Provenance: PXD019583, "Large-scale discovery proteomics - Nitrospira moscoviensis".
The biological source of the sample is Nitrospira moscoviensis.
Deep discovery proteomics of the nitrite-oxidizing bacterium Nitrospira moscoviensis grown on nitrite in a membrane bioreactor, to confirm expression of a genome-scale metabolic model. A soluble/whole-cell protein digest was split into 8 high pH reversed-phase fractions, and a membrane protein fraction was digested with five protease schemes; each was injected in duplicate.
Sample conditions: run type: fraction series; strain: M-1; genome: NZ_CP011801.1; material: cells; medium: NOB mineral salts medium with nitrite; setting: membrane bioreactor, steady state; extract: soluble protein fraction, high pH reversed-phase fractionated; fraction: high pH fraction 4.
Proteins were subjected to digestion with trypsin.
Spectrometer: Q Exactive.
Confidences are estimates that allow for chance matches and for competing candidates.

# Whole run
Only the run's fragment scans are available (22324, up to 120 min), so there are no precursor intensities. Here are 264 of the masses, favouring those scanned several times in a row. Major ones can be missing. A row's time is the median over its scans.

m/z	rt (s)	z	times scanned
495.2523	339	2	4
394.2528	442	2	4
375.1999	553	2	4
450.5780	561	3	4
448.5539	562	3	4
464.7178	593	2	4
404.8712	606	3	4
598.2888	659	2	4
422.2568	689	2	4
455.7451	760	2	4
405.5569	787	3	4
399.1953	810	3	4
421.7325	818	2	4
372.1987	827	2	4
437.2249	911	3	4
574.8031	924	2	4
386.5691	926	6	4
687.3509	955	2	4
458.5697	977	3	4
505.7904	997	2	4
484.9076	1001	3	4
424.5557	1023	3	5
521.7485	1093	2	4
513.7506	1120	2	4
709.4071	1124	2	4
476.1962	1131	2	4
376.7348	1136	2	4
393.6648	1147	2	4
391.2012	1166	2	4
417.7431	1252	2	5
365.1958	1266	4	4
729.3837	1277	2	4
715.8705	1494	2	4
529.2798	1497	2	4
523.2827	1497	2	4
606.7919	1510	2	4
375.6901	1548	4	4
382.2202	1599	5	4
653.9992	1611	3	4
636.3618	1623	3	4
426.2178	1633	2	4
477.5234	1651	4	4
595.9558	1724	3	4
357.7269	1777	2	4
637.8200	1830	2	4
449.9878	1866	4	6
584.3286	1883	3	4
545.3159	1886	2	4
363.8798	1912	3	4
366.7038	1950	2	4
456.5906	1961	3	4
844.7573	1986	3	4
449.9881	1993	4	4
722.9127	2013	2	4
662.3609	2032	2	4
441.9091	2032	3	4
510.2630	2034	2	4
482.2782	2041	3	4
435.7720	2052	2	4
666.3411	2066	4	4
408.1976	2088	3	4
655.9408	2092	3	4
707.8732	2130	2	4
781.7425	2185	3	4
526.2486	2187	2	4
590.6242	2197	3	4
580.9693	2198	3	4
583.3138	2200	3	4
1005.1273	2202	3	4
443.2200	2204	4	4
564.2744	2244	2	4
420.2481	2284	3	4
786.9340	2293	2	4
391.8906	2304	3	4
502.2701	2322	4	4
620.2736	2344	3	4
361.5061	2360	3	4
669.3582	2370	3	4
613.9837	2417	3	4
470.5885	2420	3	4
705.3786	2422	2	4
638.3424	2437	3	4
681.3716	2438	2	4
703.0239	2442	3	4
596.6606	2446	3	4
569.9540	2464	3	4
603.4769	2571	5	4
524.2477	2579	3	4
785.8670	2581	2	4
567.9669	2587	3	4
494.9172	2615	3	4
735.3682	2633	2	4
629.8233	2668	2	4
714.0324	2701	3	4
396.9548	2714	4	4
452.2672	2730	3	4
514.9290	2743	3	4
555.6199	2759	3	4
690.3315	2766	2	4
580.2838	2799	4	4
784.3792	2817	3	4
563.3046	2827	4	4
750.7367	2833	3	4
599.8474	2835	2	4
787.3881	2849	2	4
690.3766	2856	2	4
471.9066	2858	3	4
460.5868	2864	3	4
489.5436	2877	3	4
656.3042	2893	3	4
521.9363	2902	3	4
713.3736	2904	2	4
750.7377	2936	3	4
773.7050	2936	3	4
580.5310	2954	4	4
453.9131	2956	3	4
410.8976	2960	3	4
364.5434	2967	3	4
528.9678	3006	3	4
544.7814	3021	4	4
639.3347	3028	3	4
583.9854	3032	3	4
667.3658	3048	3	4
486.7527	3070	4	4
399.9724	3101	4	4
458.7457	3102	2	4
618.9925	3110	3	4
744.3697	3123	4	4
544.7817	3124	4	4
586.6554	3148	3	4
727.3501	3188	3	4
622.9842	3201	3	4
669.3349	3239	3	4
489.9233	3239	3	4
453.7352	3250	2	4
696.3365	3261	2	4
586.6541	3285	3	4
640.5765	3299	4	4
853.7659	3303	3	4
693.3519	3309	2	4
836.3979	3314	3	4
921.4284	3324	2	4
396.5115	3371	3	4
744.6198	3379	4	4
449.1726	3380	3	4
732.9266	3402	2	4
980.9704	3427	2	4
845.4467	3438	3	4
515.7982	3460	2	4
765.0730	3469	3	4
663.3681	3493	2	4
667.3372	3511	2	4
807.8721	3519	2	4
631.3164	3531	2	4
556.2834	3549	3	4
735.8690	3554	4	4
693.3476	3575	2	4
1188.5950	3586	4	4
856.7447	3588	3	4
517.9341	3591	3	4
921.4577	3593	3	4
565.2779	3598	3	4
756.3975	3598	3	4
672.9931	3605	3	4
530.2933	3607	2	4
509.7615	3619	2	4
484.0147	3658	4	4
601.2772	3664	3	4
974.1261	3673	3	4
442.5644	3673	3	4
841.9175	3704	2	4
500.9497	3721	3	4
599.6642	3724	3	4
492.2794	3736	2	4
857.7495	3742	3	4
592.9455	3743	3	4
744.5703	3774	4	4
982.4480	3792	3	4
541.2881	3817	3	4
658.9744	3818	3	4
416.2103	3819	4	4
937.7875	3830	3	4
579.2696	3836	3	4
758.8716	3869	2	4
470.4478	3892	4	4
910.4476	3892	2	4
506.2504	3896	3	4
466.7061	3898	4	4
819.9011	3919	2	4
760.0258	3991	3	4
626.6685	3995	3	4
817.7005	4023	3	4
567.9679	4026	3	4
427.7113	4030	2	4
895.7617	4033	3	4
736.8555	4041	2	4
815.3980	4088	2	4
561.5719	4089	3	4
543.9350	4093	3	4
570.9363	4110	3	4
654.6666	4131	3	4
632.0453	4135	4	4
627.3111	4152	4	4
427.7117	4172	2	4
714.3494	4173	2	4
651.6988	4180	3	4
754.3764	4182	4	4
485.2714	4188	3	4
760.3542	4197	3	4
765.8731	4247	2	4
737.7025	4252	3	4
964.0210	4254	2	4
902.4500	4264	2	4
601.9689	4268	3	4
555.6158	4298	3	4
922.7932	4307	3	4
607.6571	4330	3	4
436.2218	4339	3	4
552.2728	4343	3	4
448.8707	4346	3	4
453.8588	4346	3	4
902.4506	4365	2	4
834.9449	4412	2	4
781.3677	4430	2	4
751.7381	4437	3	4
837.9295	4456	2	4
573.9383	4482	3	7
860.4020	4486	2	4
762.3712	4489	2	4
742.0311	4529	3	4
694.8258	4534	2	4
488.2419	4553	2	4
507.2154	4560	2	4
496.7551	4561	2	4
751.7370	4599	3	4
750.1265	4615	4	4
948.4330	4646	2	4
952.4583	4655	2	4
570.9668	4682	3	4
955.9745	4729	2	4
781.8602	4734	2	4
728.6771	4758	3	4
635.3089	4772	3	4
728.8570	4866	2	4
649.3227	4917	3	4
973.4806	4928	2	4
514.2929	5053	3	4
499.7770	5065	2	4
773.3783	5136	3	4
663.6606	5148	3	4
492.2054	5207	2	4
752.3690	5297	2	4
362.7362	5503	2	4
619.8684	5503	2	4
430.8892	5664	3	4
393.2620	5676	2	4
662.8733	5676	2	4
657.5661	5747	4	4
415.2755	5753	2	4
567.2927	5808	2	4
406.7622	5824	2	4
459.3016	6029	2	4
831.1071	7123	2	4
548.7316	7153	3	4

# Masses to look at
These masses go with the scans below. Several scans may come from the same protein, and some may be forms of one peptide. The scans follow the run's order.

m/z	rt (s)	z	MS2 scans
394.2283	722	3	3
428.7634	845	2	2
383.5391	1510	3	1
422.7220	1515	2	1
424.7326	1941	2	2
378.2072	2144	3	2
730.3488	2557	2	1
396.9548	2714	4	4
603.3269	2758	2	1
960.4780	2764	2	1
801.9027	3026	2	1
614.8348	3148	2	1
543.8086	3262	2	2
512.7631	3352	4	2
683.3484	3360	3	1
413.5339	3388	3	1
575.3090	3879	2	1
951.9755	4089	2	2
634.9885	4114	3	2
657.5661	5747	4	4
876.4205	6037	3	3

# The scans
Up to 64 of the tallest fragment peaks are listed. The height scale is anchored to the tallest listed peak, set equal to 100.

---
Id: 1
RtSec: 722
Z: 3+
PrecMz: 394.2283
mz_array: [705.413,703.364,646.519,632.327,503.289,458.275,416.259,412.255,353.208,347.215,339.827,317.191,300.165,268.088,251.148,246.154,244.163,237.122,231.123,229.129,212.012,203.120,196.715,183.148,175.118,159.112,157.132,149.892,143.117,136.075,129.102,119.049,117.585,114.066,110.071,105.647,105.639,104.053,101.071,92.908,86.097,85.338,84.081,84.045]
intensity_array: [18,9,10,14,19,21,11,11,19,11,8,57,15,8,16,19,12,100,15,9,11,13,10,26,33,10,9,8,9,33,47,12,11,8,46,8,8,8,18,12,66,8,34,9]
Call: VKHLAESVAAR [99%]
Fragment annotation: imm E-H2O 84.045 | imm K-NH3 84.081 | imm L/I 86.097 | imm H 110.071 | y1 175.118 | y2-NH3 229.129 | y2 246.154 | y3-NH3 300.165 | y3 317.191 | b3-H2O 347.215 | y4 416.259 | y5 503.289 | y6 632.327 | y7 703.364

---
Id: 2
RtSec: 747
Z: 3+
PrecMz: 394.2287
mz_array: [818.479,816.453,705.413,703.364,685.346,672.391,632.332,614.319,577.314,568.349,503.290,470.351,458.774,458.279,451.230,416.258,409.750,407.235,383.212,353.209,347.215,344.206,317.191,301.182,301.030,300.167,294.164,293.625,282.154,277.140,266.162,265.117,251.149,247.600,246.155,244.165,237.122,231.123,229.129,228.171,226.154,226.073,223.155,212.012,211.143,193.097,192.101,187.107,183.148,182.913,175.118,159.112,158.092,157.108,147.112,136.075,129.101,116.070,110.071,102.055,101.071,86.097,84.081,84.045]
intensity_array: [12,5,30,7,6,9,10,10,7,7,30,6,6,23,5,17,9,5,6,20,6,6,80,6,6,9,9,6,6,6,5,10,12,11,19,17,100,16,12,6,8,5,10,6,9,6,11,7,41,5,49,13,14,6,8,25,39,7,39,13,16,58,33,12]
The same precursor as scan 1 and at about the same time. Shared peaks include scan 1's y1, y2, y3, y4, y5, y6 and y7.
Call: VKHLAESVAAR [98%]
Fragment annotation: imm E-H2O 84.045 | imm K-NH3 84.081 | imm L/I 86.097 | imm E 102.055 | imm H 110.071 | y1-H2O 157.108 | y1-NH3 158.092 | y1 175.118 | b2-NH3 211.143 | b2 228.171 | y2-NH3 229.129 | y2 246.155 | y3-NH3 300.167 | y3 317.191 | b3-H2O 347.215 | b7++ 383.212 | y4 416.258 | int(HLAE) 451.230 | y5 503.290 | y6-H2O 614.319 | y6 632.332 | y7 703.364 | y8 816.453

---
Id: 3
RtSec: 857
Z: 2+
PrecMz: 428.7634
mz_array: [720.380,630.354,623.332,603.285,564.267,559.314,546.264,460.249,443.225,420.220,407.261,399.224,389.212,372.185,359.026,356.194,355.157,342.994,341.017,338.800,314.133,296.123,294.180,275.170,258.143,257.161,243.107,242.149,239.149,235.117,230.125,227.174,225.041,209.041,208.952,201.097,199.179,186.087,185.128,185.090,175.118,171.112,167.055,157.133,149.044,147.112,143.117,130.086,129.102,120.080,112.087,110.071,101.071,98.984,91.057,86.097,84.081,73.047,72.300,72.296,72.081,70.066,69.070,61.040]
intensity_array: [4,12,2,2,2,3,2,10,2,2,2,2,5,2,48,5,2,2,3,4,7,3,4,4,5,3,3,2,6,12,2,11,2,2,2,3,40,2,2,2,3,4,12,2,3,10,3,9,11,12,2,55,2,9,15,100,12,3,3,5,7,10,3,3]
Call: IIAVANQK [99%]
Fragment annotation: imm V 72.081 | imm K-NH3 84.081 | imm L/I 86.097 | imm Q 101.071 | y1-H2O 129.102 | y1-NH3 130.086 | int(AV-CO) 143.117 | y1 147.112 | int(IA-CO) 157.133 | int(AV) 171.112 | int(IA) 185.128 | int(AN) 186.087 | a2 199.179 | b2 227.174 | int(AVA) 242.149 | int(NQ) 243.107 | y2-H2O 257.161 | y2-NH3 258.143 | y2 275.170 | int(AVAN) 356.194 | y3-NH3 372.185 | y3 389.212 | y4-NH3 443.225 | y4 460.249 | y5 559.314 | y6 630.354

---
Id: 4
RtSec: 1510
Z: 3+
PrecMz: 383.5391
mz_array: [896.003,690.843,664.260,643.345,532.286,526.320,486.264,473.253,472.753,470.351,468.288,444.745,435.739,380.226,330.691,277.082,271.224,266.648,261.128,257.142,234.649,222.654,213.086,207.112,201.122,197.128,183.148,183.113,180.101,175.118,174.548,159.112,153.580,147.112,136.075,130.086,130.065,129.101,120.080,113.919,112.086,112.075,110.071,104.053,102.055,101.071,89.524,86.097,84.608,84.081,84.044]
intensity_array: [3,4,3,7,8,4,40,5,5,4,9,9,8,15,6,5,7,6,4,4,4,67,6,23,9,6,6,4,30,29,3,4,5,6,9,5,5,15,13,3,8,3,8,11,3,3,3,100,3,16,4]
Call: IM[+15.9949]EVTDLRR [99%]
Fragment annotation: imm E-H2O 84.044 | imm L/I 86.097 | imm E 102.055 | imm M 104.053 | imm R-NH3 112.086 | y1 175.118 | int(VT-H2O) 183.113 | b2-CH4SO 197.128 | int(VT) 201.122 | y3++ 222.654 | b2 261.128 | int(M[+15.9949]E) 277.082 | y5++ 330.691 | y6++ 380.226 | y7-H2O++ 435.739 | y7++ 444.745 | int(TDLR) 486.264 | y5-NH3 643.345

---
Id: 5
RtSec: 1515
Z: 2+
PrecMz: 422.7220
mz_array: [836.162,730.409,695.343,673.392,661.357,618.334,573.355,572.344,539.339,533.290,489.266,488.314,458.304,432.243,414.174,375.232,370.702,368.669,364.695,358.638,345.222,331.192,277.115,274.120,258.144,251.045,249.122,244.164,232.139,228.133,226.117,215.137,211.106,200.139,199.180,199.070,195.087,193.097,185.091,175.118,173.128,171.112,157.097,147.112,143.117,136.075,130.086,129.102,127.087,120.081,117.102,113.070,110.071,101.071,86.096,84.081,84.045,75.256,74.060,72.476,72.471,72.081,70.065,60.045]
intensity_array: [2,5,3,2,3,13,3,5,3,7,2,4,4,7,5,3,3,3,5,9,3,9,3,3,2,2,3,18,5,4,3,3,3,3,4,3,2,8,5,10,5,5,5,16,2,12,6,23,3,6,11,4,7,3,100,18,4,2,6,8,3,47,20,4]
Call: [-17.0265]-QSLTTSPK [99%]
Fragment annotation: imm S 60.045 | imm P 70.065 | imm T 74.060 | a1 84.045 | imm K-NH3 84.081 | imm L/I 86.096 | imm Q 101.071 | y1-H2O 129.102 | y1-NH3 130.086 | y1 147.112 | b2 199.070 | y2 244.164 | y5-H2O++ 258.144 | y3 331.192 | y4 432.243 | y5 533.290
Probable co-eluting peptide: LGGQLTVR (2+), giving b2 171.112 | y1 175.118 | b3 228.133 | y3 375.232 | y4 488.314 | y6 673.392

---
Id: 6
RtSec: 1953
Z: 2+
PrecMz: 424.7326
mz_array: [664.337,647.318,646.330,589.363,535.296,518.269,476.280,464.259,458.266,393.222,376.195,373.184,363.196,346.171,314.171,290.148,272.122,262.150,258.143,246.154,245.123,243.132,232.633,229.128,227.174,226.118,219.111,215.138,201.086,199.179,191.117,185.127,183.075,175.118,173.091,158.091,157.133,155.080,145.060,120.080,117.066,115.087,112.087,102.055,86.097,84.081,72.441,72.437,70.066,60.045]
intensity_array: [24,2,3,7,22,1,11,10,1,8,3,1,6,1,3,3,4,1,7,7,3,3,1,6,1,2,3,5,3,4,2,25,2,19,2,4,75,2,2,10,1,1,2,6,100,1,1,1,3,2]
Call: ALEAAFAR [99%]
Fragment annotation: imm L/I 86.097 | imm E 102.055 | imm R-NH3 112.087 | imm F 120.080 | a2 157.133 | y1-NH3 158.091 | int(EA-CO) 173.091 | y1 175.118 | int(EA-H2O) 183.075 | b2 185.127 | int(AF-CO) 191.117 | int(EA) 201.086 | int(LE-CO) 215.138 | int(AF) 219.111 | y2-NH3 229.128 | y4++ 232.633 | int(LE) 243.132 | y2 246.154 | int(EAA) 272.122 | int(AAF) 290.148 | b3 314.171 | y3-NH3 376.195 | y3 393.222 | y4 464.259 | y5-NH3 518.269 | y5 535.296 | y6-H2O 646.330 | y6 664.337

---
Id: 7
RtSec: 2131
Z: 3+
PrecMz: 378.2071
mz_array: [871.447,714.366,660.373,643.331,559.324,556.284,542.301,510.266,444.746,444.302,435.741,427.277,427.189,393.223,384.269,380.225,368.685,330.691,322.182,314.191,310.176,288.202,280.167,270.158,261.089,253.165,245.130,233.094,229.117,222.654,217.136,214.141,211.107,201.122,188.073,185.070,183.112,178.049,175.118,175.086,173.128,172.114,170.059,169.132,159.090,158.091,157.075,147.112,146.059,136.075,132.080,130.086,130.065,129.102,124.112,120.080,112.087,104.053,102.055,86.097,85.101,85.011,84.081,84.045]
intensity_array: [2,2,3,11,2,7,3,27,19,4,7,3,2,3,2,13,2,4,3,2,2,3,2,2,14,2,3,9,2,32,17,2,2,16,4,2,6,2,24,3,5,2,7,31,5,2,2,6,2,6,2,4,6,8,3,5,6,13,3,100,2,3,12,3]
Against scan 4, the neutral mass is about 16.00 Da lighter. Shared peaks include that scan's y1, y3++, y5++, y6++ and y7++. Shifted by that mass: that scan's b2 to 245.130.
Call: IMEVTDLRR [99%]
Fragment annotation: imm E-H2O 84.045 | imm L/I 86.097 | imm E 102.055 | imm M 104.053 | imm R-NH3 112.087 | y1-NH3 158.091 | int(VT-CO) 173.128 | y1 175.118 | int(VT-H2O) 183.112 | int(VT) 201.122 | int(EV-H2O) 211.107 | y3-NH3++ 214.141 | a2 217.136 | y3++ 222.654 | int(EV) 229.117 | int(ME-CO) 233.094 | b2 245.130 | int(ME) 261.089 | y4++ 280.167 | y2-NH3 314.191 | y5++ 330.691 | y6++ 380.225 | y3-NH3 427.277 | y7-H2O++ 435.741 | y3 444.302 | y7++ 444.746 | y8++ 510.266 | y4-NH3 542.301 | y4 559.324 | y5 660.373

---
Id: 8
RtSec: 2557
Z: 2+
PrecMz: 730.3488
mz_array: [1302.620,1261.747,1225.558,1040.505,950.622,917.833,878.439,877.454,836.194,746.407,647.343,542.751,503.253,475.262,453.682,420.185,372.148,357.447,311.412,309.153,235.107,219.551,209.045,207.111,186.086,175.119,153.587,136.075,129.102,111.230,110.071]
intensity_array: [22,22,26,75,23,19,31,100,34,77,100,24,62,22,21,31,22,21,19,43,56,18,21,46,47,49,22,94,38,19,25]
Call: YAGQYMVTATQAR [99%]
Fragment annotation: imm Y 136.075 | y1 175.119 | int(GQ) 186.086 | a2 207.111 | b2 235.107 | b4 420.185 | y4 475.262 | y6 647.343 | y7 746.407 | y8 877.454 | y9 1040.505

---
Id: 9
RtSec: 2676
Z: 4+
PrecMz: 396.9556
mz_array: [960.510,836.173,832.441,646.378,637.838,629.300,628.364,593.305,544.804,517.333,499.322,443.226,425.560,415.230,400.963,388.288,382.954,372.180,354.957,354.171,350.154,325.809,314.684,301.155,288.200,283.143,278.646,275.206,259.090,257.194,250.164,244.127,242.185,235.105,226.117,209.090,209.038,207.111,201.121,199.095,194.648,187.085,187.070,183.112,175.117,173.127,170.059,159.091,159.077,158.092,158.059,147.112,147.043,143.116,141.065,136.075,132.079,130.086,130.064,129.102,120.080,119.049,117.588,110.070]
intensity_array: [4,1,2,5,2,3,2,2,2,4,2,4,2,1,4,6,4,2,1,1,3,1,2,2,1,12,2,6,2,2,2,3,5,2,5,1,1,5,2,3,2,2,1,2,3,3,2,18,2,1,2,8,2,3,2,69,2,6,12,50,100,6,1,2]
Call: FYADKGAWEELKK [99%]
Fragment annotation: imm F 120.080 | y1-H2O 129.102 | y1-NH3 130.086 | imm Y 136.075 | y1 147.112 | int(AD-CO) 159.077 | imm W 159.091 | int(AD) 187.070 | y3++ 194.648 | int(YA-CO) 207.111 | int(YA) 235.105 | int(LK) 242.185 | int(DK) 244.127 | y4-H2O++ 250.164 | y2-H2O 257.194 | int(EE) 259.090 | y2 275.206 | a2 283.143 | y5-H2O++ 314.684 | y3 388.288 | y11+++ 425.560 | y4-H2O 499.322 | y4 517.333 | y9++ 544.804 | y5-H2O 628.364 | y11++ 637.838 | y5 646.378 | y8 960.510

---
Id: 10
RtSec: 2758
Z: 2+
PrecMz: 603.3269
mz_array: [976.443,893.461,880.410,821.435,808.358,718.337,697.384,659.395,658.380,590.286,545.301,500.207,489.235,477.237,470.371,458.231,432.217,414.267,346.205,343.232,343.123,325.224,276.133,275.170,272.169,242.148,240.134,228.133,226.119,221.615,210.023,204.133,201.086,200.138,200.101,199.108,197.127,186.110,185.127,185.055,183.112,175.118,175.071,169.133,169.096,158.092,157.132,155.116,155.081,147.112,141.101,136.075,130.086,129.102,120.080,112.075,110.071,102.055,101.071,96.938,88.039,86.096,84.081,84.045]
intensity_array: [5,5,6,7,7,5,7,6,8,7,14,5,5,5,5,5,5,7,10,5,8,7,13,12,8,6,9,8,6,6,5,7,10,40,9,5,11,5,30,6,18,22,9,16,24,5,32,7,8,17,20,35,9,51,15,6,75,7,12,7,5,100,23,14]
Call: LAEAYLAQAAGK [99%]
Fragment annotation: imm E-H2O 84.045 | imm K-NH3 84.081 | imm L/I 86.096 | imm Q 101.071 | imm E 102.055 | y1-H2O 129.102 | y1-NH3 130.086 | imm Y 136.075 | y1 147.112 | a2 157.132 | b2 185.127 | int(AAG) 200.101 | y2 204.133 | y3 275.170 | y4 346.205 | y6 545.301 | y7 658.380

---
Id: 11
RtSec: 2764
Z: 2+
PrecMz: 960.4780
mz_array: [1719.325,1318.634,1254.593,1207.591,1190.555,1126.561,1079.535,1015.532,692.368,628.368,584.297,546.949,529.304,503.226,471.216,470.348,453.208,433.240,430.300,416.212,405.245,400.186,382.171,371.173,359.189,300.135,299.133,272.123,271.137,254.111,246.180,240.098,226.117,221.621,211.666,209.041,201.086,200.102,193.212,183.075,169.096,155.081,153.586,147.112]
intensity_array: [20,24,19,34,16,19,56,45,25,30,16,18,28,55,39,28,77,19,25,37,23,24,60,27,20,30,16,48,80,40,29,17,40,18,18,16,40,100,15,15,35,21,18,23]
Call: EAAQALQQSTAQM[+15.9949]DALVK picked at isotope +1 [99%]
Fragment annotation: y1 147.112 | b2-H2O 183.075 | int(AQ) 200.102 | b2 201.086 | y2 246.180 | b3-H2O 254.111 | int(AAQ) 271.137 | b3 272.123 | b4-H2O 382.171 | y4 430.300 | b5-H2O 453.208 | b5 471.216 | b6 584.297 | y6 692.368 | y10-CH4SO 1015.532 | y10 1079.535 | y11-NH3 1190.555 | y11 1207.591 | y12-NH3 1318.634

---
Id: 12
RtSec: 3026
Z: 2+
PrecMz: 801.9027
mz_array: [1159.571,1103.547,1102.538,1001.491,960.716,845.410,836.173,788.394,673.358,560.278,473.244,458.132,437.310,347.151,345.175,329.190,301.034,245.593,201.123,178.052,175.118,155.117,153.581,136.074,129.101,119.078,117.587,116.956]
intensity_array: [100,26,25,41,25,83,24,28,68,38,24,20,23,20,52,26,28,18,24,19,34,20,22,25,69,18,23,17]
Call: unidentified

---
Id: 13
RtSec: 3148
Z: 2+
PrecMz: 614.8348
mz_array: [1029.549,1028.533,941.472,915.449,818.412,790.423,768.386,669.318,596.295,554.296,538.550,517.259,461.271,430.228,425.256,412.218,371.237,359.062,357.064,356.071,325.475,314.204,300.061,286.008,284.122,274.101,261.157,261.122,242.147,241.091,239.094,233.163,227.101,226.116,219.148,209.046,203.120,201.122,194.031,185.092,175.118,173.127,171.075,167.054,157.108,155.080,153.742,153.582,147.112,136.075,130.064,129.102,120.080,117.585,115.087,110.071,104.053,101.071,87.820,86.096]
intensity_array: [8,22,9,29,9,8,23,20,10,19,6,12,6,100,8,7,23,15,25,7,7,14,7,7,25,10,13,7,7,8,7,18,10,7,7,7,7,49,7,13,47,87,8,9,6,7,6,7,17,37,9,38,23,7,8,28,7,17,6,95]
Call: TVLFVDEIHR [99%]
Fragment annotation: imm L/I 86.096 | imm H 110.071 | imm F 120.080 | y1-H2O 157.108 | a2 173.127 | y1 175.118 | b2 201.122 | b3 314.204 | y3 425.256 | b4 461.271 | y4 554.296 | y5 669.318 | y6 768.386 | y7 915.449 | y8 1028.533

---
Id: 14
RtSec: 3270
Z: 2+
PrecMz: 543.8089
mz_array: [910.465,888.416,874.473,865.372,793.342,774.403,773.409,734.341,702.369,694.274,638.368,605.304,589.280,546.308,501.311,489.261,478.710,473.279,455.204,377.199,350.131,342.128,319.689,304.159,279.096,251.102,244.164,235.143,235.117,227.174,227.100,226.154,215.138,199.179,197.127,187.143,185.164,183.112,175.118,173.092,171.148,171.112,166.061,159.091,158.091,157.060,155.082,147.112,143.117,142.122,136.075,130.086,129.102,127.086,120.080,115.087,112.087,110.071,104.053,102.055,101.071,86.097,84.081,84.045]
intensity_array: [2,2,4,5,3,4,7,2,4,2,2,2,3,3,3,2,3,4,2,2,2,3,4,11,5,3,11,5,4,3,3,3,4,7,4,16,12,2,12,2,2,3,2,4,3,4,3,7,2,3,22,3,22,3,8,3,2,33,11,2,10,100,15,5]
Call: KALEELVER [40%]; other [60%]
Fragment annotation: imm E-H2O 84.045 | imm K-NH3 84.081 | imm L/I 86.097 | imm E 102.055 | imm R-NH3 112.087 | y1-NH3 158.091 | y1 175.118 | b2-NH3 183.112 | y2 304.159 | y6 774.403

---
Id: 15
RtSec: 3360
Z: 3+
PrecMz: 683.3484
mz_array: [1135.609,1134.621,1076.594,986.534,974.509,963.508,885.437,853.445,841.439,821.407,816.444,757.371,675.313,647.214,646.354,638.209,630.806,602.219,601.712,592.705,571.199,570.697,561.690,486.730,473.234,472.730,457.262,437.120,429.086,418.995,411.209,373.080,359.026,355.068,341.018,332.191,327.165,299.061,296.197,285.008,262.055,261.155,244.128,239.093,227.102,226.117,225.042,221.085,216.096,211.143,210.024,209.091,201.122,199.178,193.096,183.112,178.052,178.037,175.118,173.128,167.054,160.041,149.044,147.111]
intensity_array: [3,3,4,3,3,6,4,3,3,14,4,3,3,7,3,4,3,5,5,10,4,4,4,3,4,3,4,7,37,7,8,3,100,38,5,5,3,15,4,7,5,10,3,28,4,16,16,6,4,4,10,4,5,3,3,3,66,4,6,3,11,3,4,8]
Call: TNKEYQAHLFEIELANK [90%]
Fragment annotation: y1 147.111 | b2 216.096 | y2-NH3 244.128 | y2 261.155 | b3-NH3 327.165 | y3 332.191 | b4 473.234 | b8++ 486.730 | y7 816.444 | b15-H2O++ 885.437 | y8 963.508 | y9 1076.594

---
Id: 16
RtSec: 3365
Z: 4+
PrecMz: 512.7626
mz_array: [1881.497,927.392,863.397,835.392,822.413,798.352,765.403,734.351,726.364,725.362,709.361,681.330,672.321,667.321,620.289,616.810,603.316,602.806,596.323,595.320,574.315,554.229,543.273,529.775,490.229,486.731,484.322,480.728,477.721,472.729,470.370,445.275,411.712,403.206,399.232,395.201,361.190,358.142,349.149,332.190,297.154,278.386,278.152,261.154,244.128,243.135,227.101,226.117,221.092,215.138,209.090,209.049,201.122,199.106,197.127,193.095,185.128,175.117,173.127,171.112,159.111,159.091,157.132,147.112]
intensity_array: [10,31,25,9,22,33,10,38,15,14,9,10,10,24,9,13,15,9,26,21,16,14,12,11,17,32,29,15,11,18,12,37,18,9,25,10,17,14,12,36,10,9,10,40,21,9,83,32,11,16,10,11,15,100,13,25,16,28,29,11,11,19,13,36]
Same neutral mass as scan 15, in a different charge state and at about the same time. Recurring here: scan 15's b8++, y1, y2 and y3.
Call: TNKEYQAHLFEIELANK [99%]
Fragment annotation: y1 147.112 | y2-NH3 244.128 | y2 261.154 | y3 332.190 | y4 445.275 | b8-H2O++ 477.721 | b8++ 486.731 | b9++ 543.273 | y5 574.315 | b10++ 616.810 | b11-H2O++ 672.321 | b11++ 681.330 | b7 835.392

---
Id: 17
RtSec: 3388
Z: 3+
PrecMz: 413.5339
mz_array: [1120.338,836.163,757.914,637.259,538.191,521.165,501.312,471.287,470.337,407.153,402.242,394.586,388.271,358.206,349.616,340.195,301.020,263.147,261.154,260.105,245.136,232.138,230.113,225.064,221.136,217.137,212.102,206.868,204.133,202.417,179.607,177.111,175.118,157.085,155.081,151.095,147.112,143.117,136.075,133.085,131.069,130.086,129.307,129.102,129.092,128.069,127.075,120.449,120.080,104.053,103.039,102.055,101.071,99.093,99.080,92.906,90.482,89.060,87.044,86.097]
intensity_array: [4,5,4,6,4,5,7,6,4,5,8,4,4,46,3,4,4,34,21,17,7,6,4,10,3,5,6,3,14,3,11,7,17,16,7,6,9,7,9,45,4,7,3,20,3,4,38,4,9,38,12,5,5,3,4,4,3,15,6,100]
Call: MQYDVMIPGGK [99%]
Fragment annotation: imm L/I 86.097 | imm Q 101.071 | imm M 104.053 | y1-H2O 129.102 | y1-NH3 130.086 | imm Y 136.075 | y1 147.112 | int(PG) 155.081 | y4++ 179.607 | y2 204.133 | int(PGG) 212.102 | b2 260.105 | y3 261.154 | y4-H2O 340.195 | y4 358.206 | int(QYD) 407.153 | y5 471.287 | b4-NH3 521.165 | b4 538.191 | b5 637.259

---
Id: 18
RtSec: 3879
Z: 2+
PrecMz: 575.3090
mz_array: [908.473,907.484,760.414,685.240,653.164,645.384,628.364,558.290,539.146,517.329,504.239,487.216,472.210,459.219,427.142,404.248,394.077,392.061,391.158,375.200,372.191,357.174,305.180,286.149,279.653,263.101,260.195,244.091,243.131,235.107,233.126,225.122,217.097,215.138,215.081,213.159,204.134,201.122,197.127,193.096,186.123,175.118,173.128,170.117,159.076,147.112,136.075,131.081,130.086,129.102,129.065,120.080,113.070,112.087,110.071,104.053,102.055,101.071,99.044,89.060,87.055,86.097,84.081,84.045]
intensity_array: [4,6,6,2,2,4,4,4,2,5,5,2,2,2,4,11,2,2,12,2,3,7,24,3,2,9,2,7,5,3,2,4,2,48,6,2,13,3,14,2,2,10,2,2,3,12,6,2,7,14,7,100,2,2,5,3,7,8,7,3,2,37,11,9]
Call: EIFDQLVTGK [99%]
Fragment annotation: imm E-H2O 84.045 | imm K-NH3 84.081 | imm L/I 86.097 | imm Q 101.071 | a1 102.055 | imm F 120.080 | y1-H2O 129.102 | y1-NH3 130.086 | int(TG-CO) 131.081 | y1 147.112 | int(TG) 159.076 | int(VT-CO) 173.128 | y2-H2O 186.123 | int(VT) 201.122 | y2 204.134 | int(LV) 213.159 | a2 215.138 | b2-H2O 225.122 | int(FD-CO) 235.107 | b2 243.131 | int(DQ) 244.091 | int(FD) 263.101 | y3 305.180 | int(DQL) 357.174 | b3-H2O 372.191 | int(FDQ) 391.158 | y4 404.248 | b4-H2O 487.216 | int(IFDQ) 504.239 | y5 517.329 | y6-NH3 628.364 | y6 645.384 | y7 760.414 | y8 907.484

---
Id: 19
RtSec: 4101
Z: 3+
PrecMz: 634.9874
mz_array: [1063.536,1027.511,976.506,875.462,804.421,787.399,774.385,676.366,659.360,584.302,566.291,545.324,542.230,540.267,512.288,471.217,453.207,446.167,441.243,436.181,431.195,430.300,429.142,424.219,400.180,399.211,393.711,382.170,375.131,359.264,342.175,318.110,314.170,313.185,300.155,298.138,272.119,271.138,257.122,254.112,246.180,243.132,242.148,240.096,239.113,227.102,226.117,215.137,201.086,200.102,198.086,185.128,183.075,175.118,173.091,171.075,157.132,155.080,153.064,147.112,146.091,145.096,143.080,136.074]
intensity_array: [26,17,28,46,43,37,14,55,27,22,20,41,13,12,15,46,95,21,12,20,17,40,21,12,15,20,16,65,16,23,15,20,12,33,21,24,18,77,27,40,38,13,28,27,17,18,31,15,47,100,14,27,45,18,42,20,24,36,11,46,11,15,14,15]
Call: EAAQALQQSTAQMDALVK [99%]
Fragment annotation: int(AA) 143.080 | y1 147.112 | int(AL-CO) 157.132 | a2 173.091 | b2-H2O 183.075 | int(AL) 185.128 | int(AQ) 200.102 | b2 201.086 | int(LQ) 242.148 | y2 246.180 | b3-H2O 254.112 | int(QQ) 257.122 | int(AAQ) 271.138 | b3 272.119 | int(DAL) 300.155 | int(QAL) 313.185 | int(MDA) 318.110 | int(AAQA) 342.175 | y3 359.264 | int(QMD) 375.131 | b4-H2O 382.170 | y7-H2O++ 393.711 | b4 400.180 | y4 430.300 | int(MDAL) 431.195 | int(QALQ) 441.243 | int(AQMD) 446.167 | b5-H2O 453.207 | b5 471.217 | y5 545.324 | b6-H2O 566.291 | b6 584.302 | y6 676.366 | y7-NH3 787.399 | y7 804.421 | y8 875.462 | y9 976.506 | y10 1063.536

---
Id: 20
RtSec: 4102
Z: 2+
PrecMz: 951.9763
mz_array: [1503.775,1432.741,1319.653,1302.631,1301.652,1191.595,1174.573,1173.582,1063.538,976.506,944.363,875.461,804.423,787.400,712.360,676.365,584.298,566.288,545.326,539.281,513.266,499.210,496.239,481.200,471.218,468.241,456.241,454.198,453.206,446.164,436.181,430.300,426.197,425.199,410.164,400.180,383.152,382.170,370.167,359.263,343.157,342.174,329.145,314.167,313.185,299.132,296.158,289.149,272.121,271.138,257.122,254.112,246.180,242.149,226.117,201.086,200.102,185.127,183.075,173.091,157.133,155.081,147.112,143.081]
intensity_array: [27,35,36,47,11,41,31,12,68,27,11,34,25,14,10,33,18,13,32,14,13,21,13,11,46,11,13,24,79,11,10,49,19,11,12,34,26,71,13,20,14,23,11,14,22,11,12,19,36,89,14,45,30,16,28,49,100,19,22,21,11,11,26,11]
The same neutral mass as scan 19, in a different charge state and at about the same time. The peaks in common include that scan's y3, y4, y5, y6, y7, y8, y9 and y10.
Call: EAAQALQQSTAQMDALVK [99%]
Fragment annotation: int(AA) 143.081 | y1 147.112 | int(AL-CO) 157.133 | a2 173.091 | b2-H2O 183.075 | int(AL) 185.127 | int(AQ) 200.102 | b2 201.086 | int(LQ) 242.149 | y2 246.180 | b3-H2O 254.112 | int(QQ) 257.122 | int(AAQ) 271.138 | b3 272.121 | int(QAL) 313.185 | int(AAQA) 342.174 | y3 359.263 | b4-H2O 382.170 | b4-NH3 383.152 | b4 400.180 | y4 430.300 | int(AQMD) 446.164 | b5-H2O 453.206 | b5 471.218 | y5 545.326 | b6-H2O 566.288 | b6 584.298 | y6 676.365 | b7 712.360 | y7-NH3 787.400 | y7 804.423 | y8 875.461 | y9 976.506 | y10 1063.538 | y11-H2O 1173.582 | y11-NH3 1174.573 | y11 1191.595 | y12-H2O 1301.652 | y12-NH3 1302.631 | y12 1319.653 | y13 1432.741 | y14 1503.775

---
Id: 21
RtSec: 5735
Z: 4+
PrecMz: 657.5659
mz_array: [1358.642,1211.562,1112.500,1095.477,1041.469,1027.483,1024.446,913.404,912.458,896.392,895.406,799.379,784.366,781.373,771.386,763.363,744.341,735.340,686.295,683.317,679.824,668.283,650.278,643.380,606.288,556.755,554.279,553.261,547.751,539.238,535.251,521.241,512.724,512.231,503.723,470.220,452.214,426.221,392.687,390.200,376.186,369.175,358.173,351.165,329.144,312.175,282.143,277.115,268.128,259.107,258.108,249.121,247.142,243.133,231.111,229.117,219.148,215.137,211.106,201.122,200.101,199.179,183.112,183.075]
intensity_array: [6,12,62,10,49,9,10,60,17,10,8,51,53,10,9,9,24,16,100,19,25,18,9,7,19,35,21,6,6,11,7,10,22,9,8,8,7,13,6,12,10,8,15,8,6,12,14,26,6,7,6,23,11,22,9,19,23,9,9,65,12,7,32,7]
Call: EVPPSSTTDLIEFVAQETEQNHR [99%]
Fragment annotation: int(AQ) 200.101 | a2 201.122 | b2-H2O 211.106 | int(IE-CO) 215.137 | int(FV-CO) 219.148 | b2 229.117 | int(IE) 243.133 | int(FV) 247.142 | int(EF-CO) 249.121 | int(QE) 258.108 | int(EF-H2O) 259.107 | int(EF) 277.115 | int(PPS) 282.143 | y2 312.175 | int(AQE) 329.144 | int(EFV-H2O) 358.173 | int(PPSS) 369.175 | int(EFV) 376.186 | int(IEF) 390.200 | y6++ 392.687 | y3 426.221 | int(PPSST) 470.220 | y8-H2O++ 512.231 | y8-NH3++ 512.724 | y8++ 521.241 | y9-H2O++ 547.751 | y4 554.279 | y9++ 556.755 | y10++ 606.288 | y11++ 679.824 | y5 683.317 | y12-H2O++ 735.340 | y12++ 744.341 | a8 771.386 | b8-H2O 781.373 | y6 784.366 | b8 799.379 | y7-H2O 895.406 | b9-H2O 896.392 | y7 913.404 | y8-NH3 1024.446 | b10 1027.483 | y8 1041.469 | y9-NH3 1095.477 | y9 1112.500 | y10 1211.562 | y11 1358.642

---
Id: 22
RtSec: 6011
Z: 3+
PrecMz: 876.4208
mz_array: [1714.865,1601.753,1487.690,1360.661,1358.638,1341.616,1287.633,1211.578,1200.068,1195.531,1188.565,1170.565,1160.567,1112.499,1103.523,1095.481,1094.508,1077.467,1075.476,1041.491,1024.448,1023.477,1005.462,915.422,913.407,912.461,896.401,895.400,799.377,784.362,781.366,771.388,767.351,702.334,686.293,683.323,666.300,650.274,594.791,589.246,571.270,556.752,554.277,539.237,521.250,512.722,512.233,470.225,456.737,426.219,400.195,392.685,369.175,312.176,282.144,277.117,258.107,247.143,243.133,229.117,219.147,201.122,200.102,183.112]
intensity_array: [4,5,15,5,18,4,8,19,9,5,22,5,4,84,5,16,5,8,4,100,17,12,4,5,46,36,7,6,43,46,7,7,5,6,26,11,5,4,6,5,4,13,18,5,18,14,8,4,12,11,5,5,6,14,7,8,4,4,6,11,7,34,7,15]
The same neutral mass as scan 21, at another charge, but 5 min later. The peaks in common include scan 21's y5, y6, y6++, y7, y9, y9++, y10 and y11.
Call: EVPPSSTTDLIEFVAQETEQNHR [99%]
Fragment annotation: int(AQ) 200.102 | a2 201.122 | int(FV-CO) 219.147 | b2 229.117 | int(IE) 243.133 | int(FV) 247.143 | int(QE) 258.107 | int(EF) 277.117 | int(PPS) 282.144 | y2 312.176 | int(PPSS) 369.175 | y6++ 392.685 | y3 426.219 | int(PPSST) 470.225 | y8-H2O++ 512.233 | y8-NH3++ 512.722 | y4 554.277 | y9++ 556.752 | int(PPSSTT) 571.270 | int(PSSTTD) 589.246 | y5-NH3 666.300 | y5 683.323 | y6-NH3 767.351 | a8 771.388 | b8-H2O 781.366 | y6 784.362 | b8 799.377 | y7-H2O 895.400 | b9-H2O 896.401 | y7 913.407 | y8-NH3 1024.448 | y9-H2O 1094.508 | y9-NH3 1095.481 | y9 1112.499 | y21++ 1200.068 | y10 1211.578 | y11-NH3 1341.616 | y11 1358.638 | y12 1487.690 | b16 1714.865

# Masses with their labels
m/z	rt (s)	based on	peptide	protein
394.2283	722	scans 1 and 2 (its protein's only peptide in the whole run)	VKHLAESVAAR	DUF507 domain-containing protein (A0A0K2GA85) (rests on one peptide)
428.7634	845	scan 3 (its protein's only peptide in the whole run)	IIAVANQK	soj (rests on one peptide)
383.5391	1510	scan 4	IM[+15.9949]EVTDLRR	Uncharacterized protein (A0A0K2G8J3)
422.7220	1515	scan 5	[-17.0265]-QSLTTSPK	Uncharacterized protein (A0A0K2GIZ3)
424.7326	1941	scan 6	ALEAAFAR	Uncharacterized protein (A0A0K2G8J3)
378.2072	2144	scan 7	IMEVTDLRR	Uncharacterized protein (A0A0K2G8J3)
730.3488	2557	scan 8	YAGQYMVTATQAR	yrdA
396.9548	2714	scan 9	FYADKGAWEELKK	Uncharacterized protein (A0A0K2GIZ3)
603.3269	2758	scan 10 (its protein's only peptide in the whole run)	LAEAYLAQAAGK	Uncharacterized protein (A0A0K2GD21) (rests on one peptide)
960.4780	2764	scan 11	EAAQALQQSTAQM[+15.9949]DALVK picked at isotope +1	Uncharacterized protein (A0A0K2G8J3)
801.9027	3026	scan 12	unassigned	-
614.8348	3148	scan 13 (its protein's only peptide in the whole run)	TVLFVDEIHR	Replication-associated recombination protein A (A0A0K2GIL3) (rests on one peptide)
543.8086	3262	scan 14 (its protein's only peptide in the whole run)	KALEELVER (only a guess)	asparagine synthase (glutamine-hydrolyzing) (A0A0K2GGN6), if the peptide is right (rests on one peptide)
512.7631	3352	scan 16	TNKEYQAHLFEIELANK	Uncharacterized protein (A0A0K2G8J3)
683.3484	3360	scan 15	TNKEYQAHLFEIELANK	Uncharacterized protein (A0A0K2G8J3)
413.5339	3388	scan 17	MQYDVMIPGGK	Uncharacterized protein (A0A0K2GIZ3)
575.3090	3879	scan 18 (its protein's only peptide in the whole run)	EIFDQLVTGK	Glycosyltransferase 2-like domain-containing protein (A0A0K2GG19) (rests on one peptide)
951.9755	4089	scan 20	EAAQALQQSTAQMDALVK	Uncharacterized protein (A0A0K2G8J3)
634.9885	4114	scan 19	EAAQALQQSTAQMDALVK	Uncharacterized protein (A0A0K2G8J3)
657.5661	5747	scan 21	EVPPSSTTDLIEFVAQETEQNHR	Uncharacterized protein (A0A0K2GIZ3)
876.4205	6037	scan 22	EVPPSSTTDLIEFVAQETEQNHR	Uncharacterized protein (A0A0K2GIZ3)

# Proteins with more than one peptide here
- Scans 4, 6, 7, 11, 15, 16, 19 and 20: 4 peptides of Uncharacterized protein (NITMOv2_0848, A0A0K2G8J3). These scans cover residues 18-26, 41-58, 86-102 and 134-141 of its 257 residues.
- Scans 5, 9, 17, 21 and 22: 4 peptides of Uncharacterized protein (NITMOv2_4475, A0A0K2GIZ3). These scans cover residues 87-99, 112-134, 178-185 and 192-202 of its 218 residues.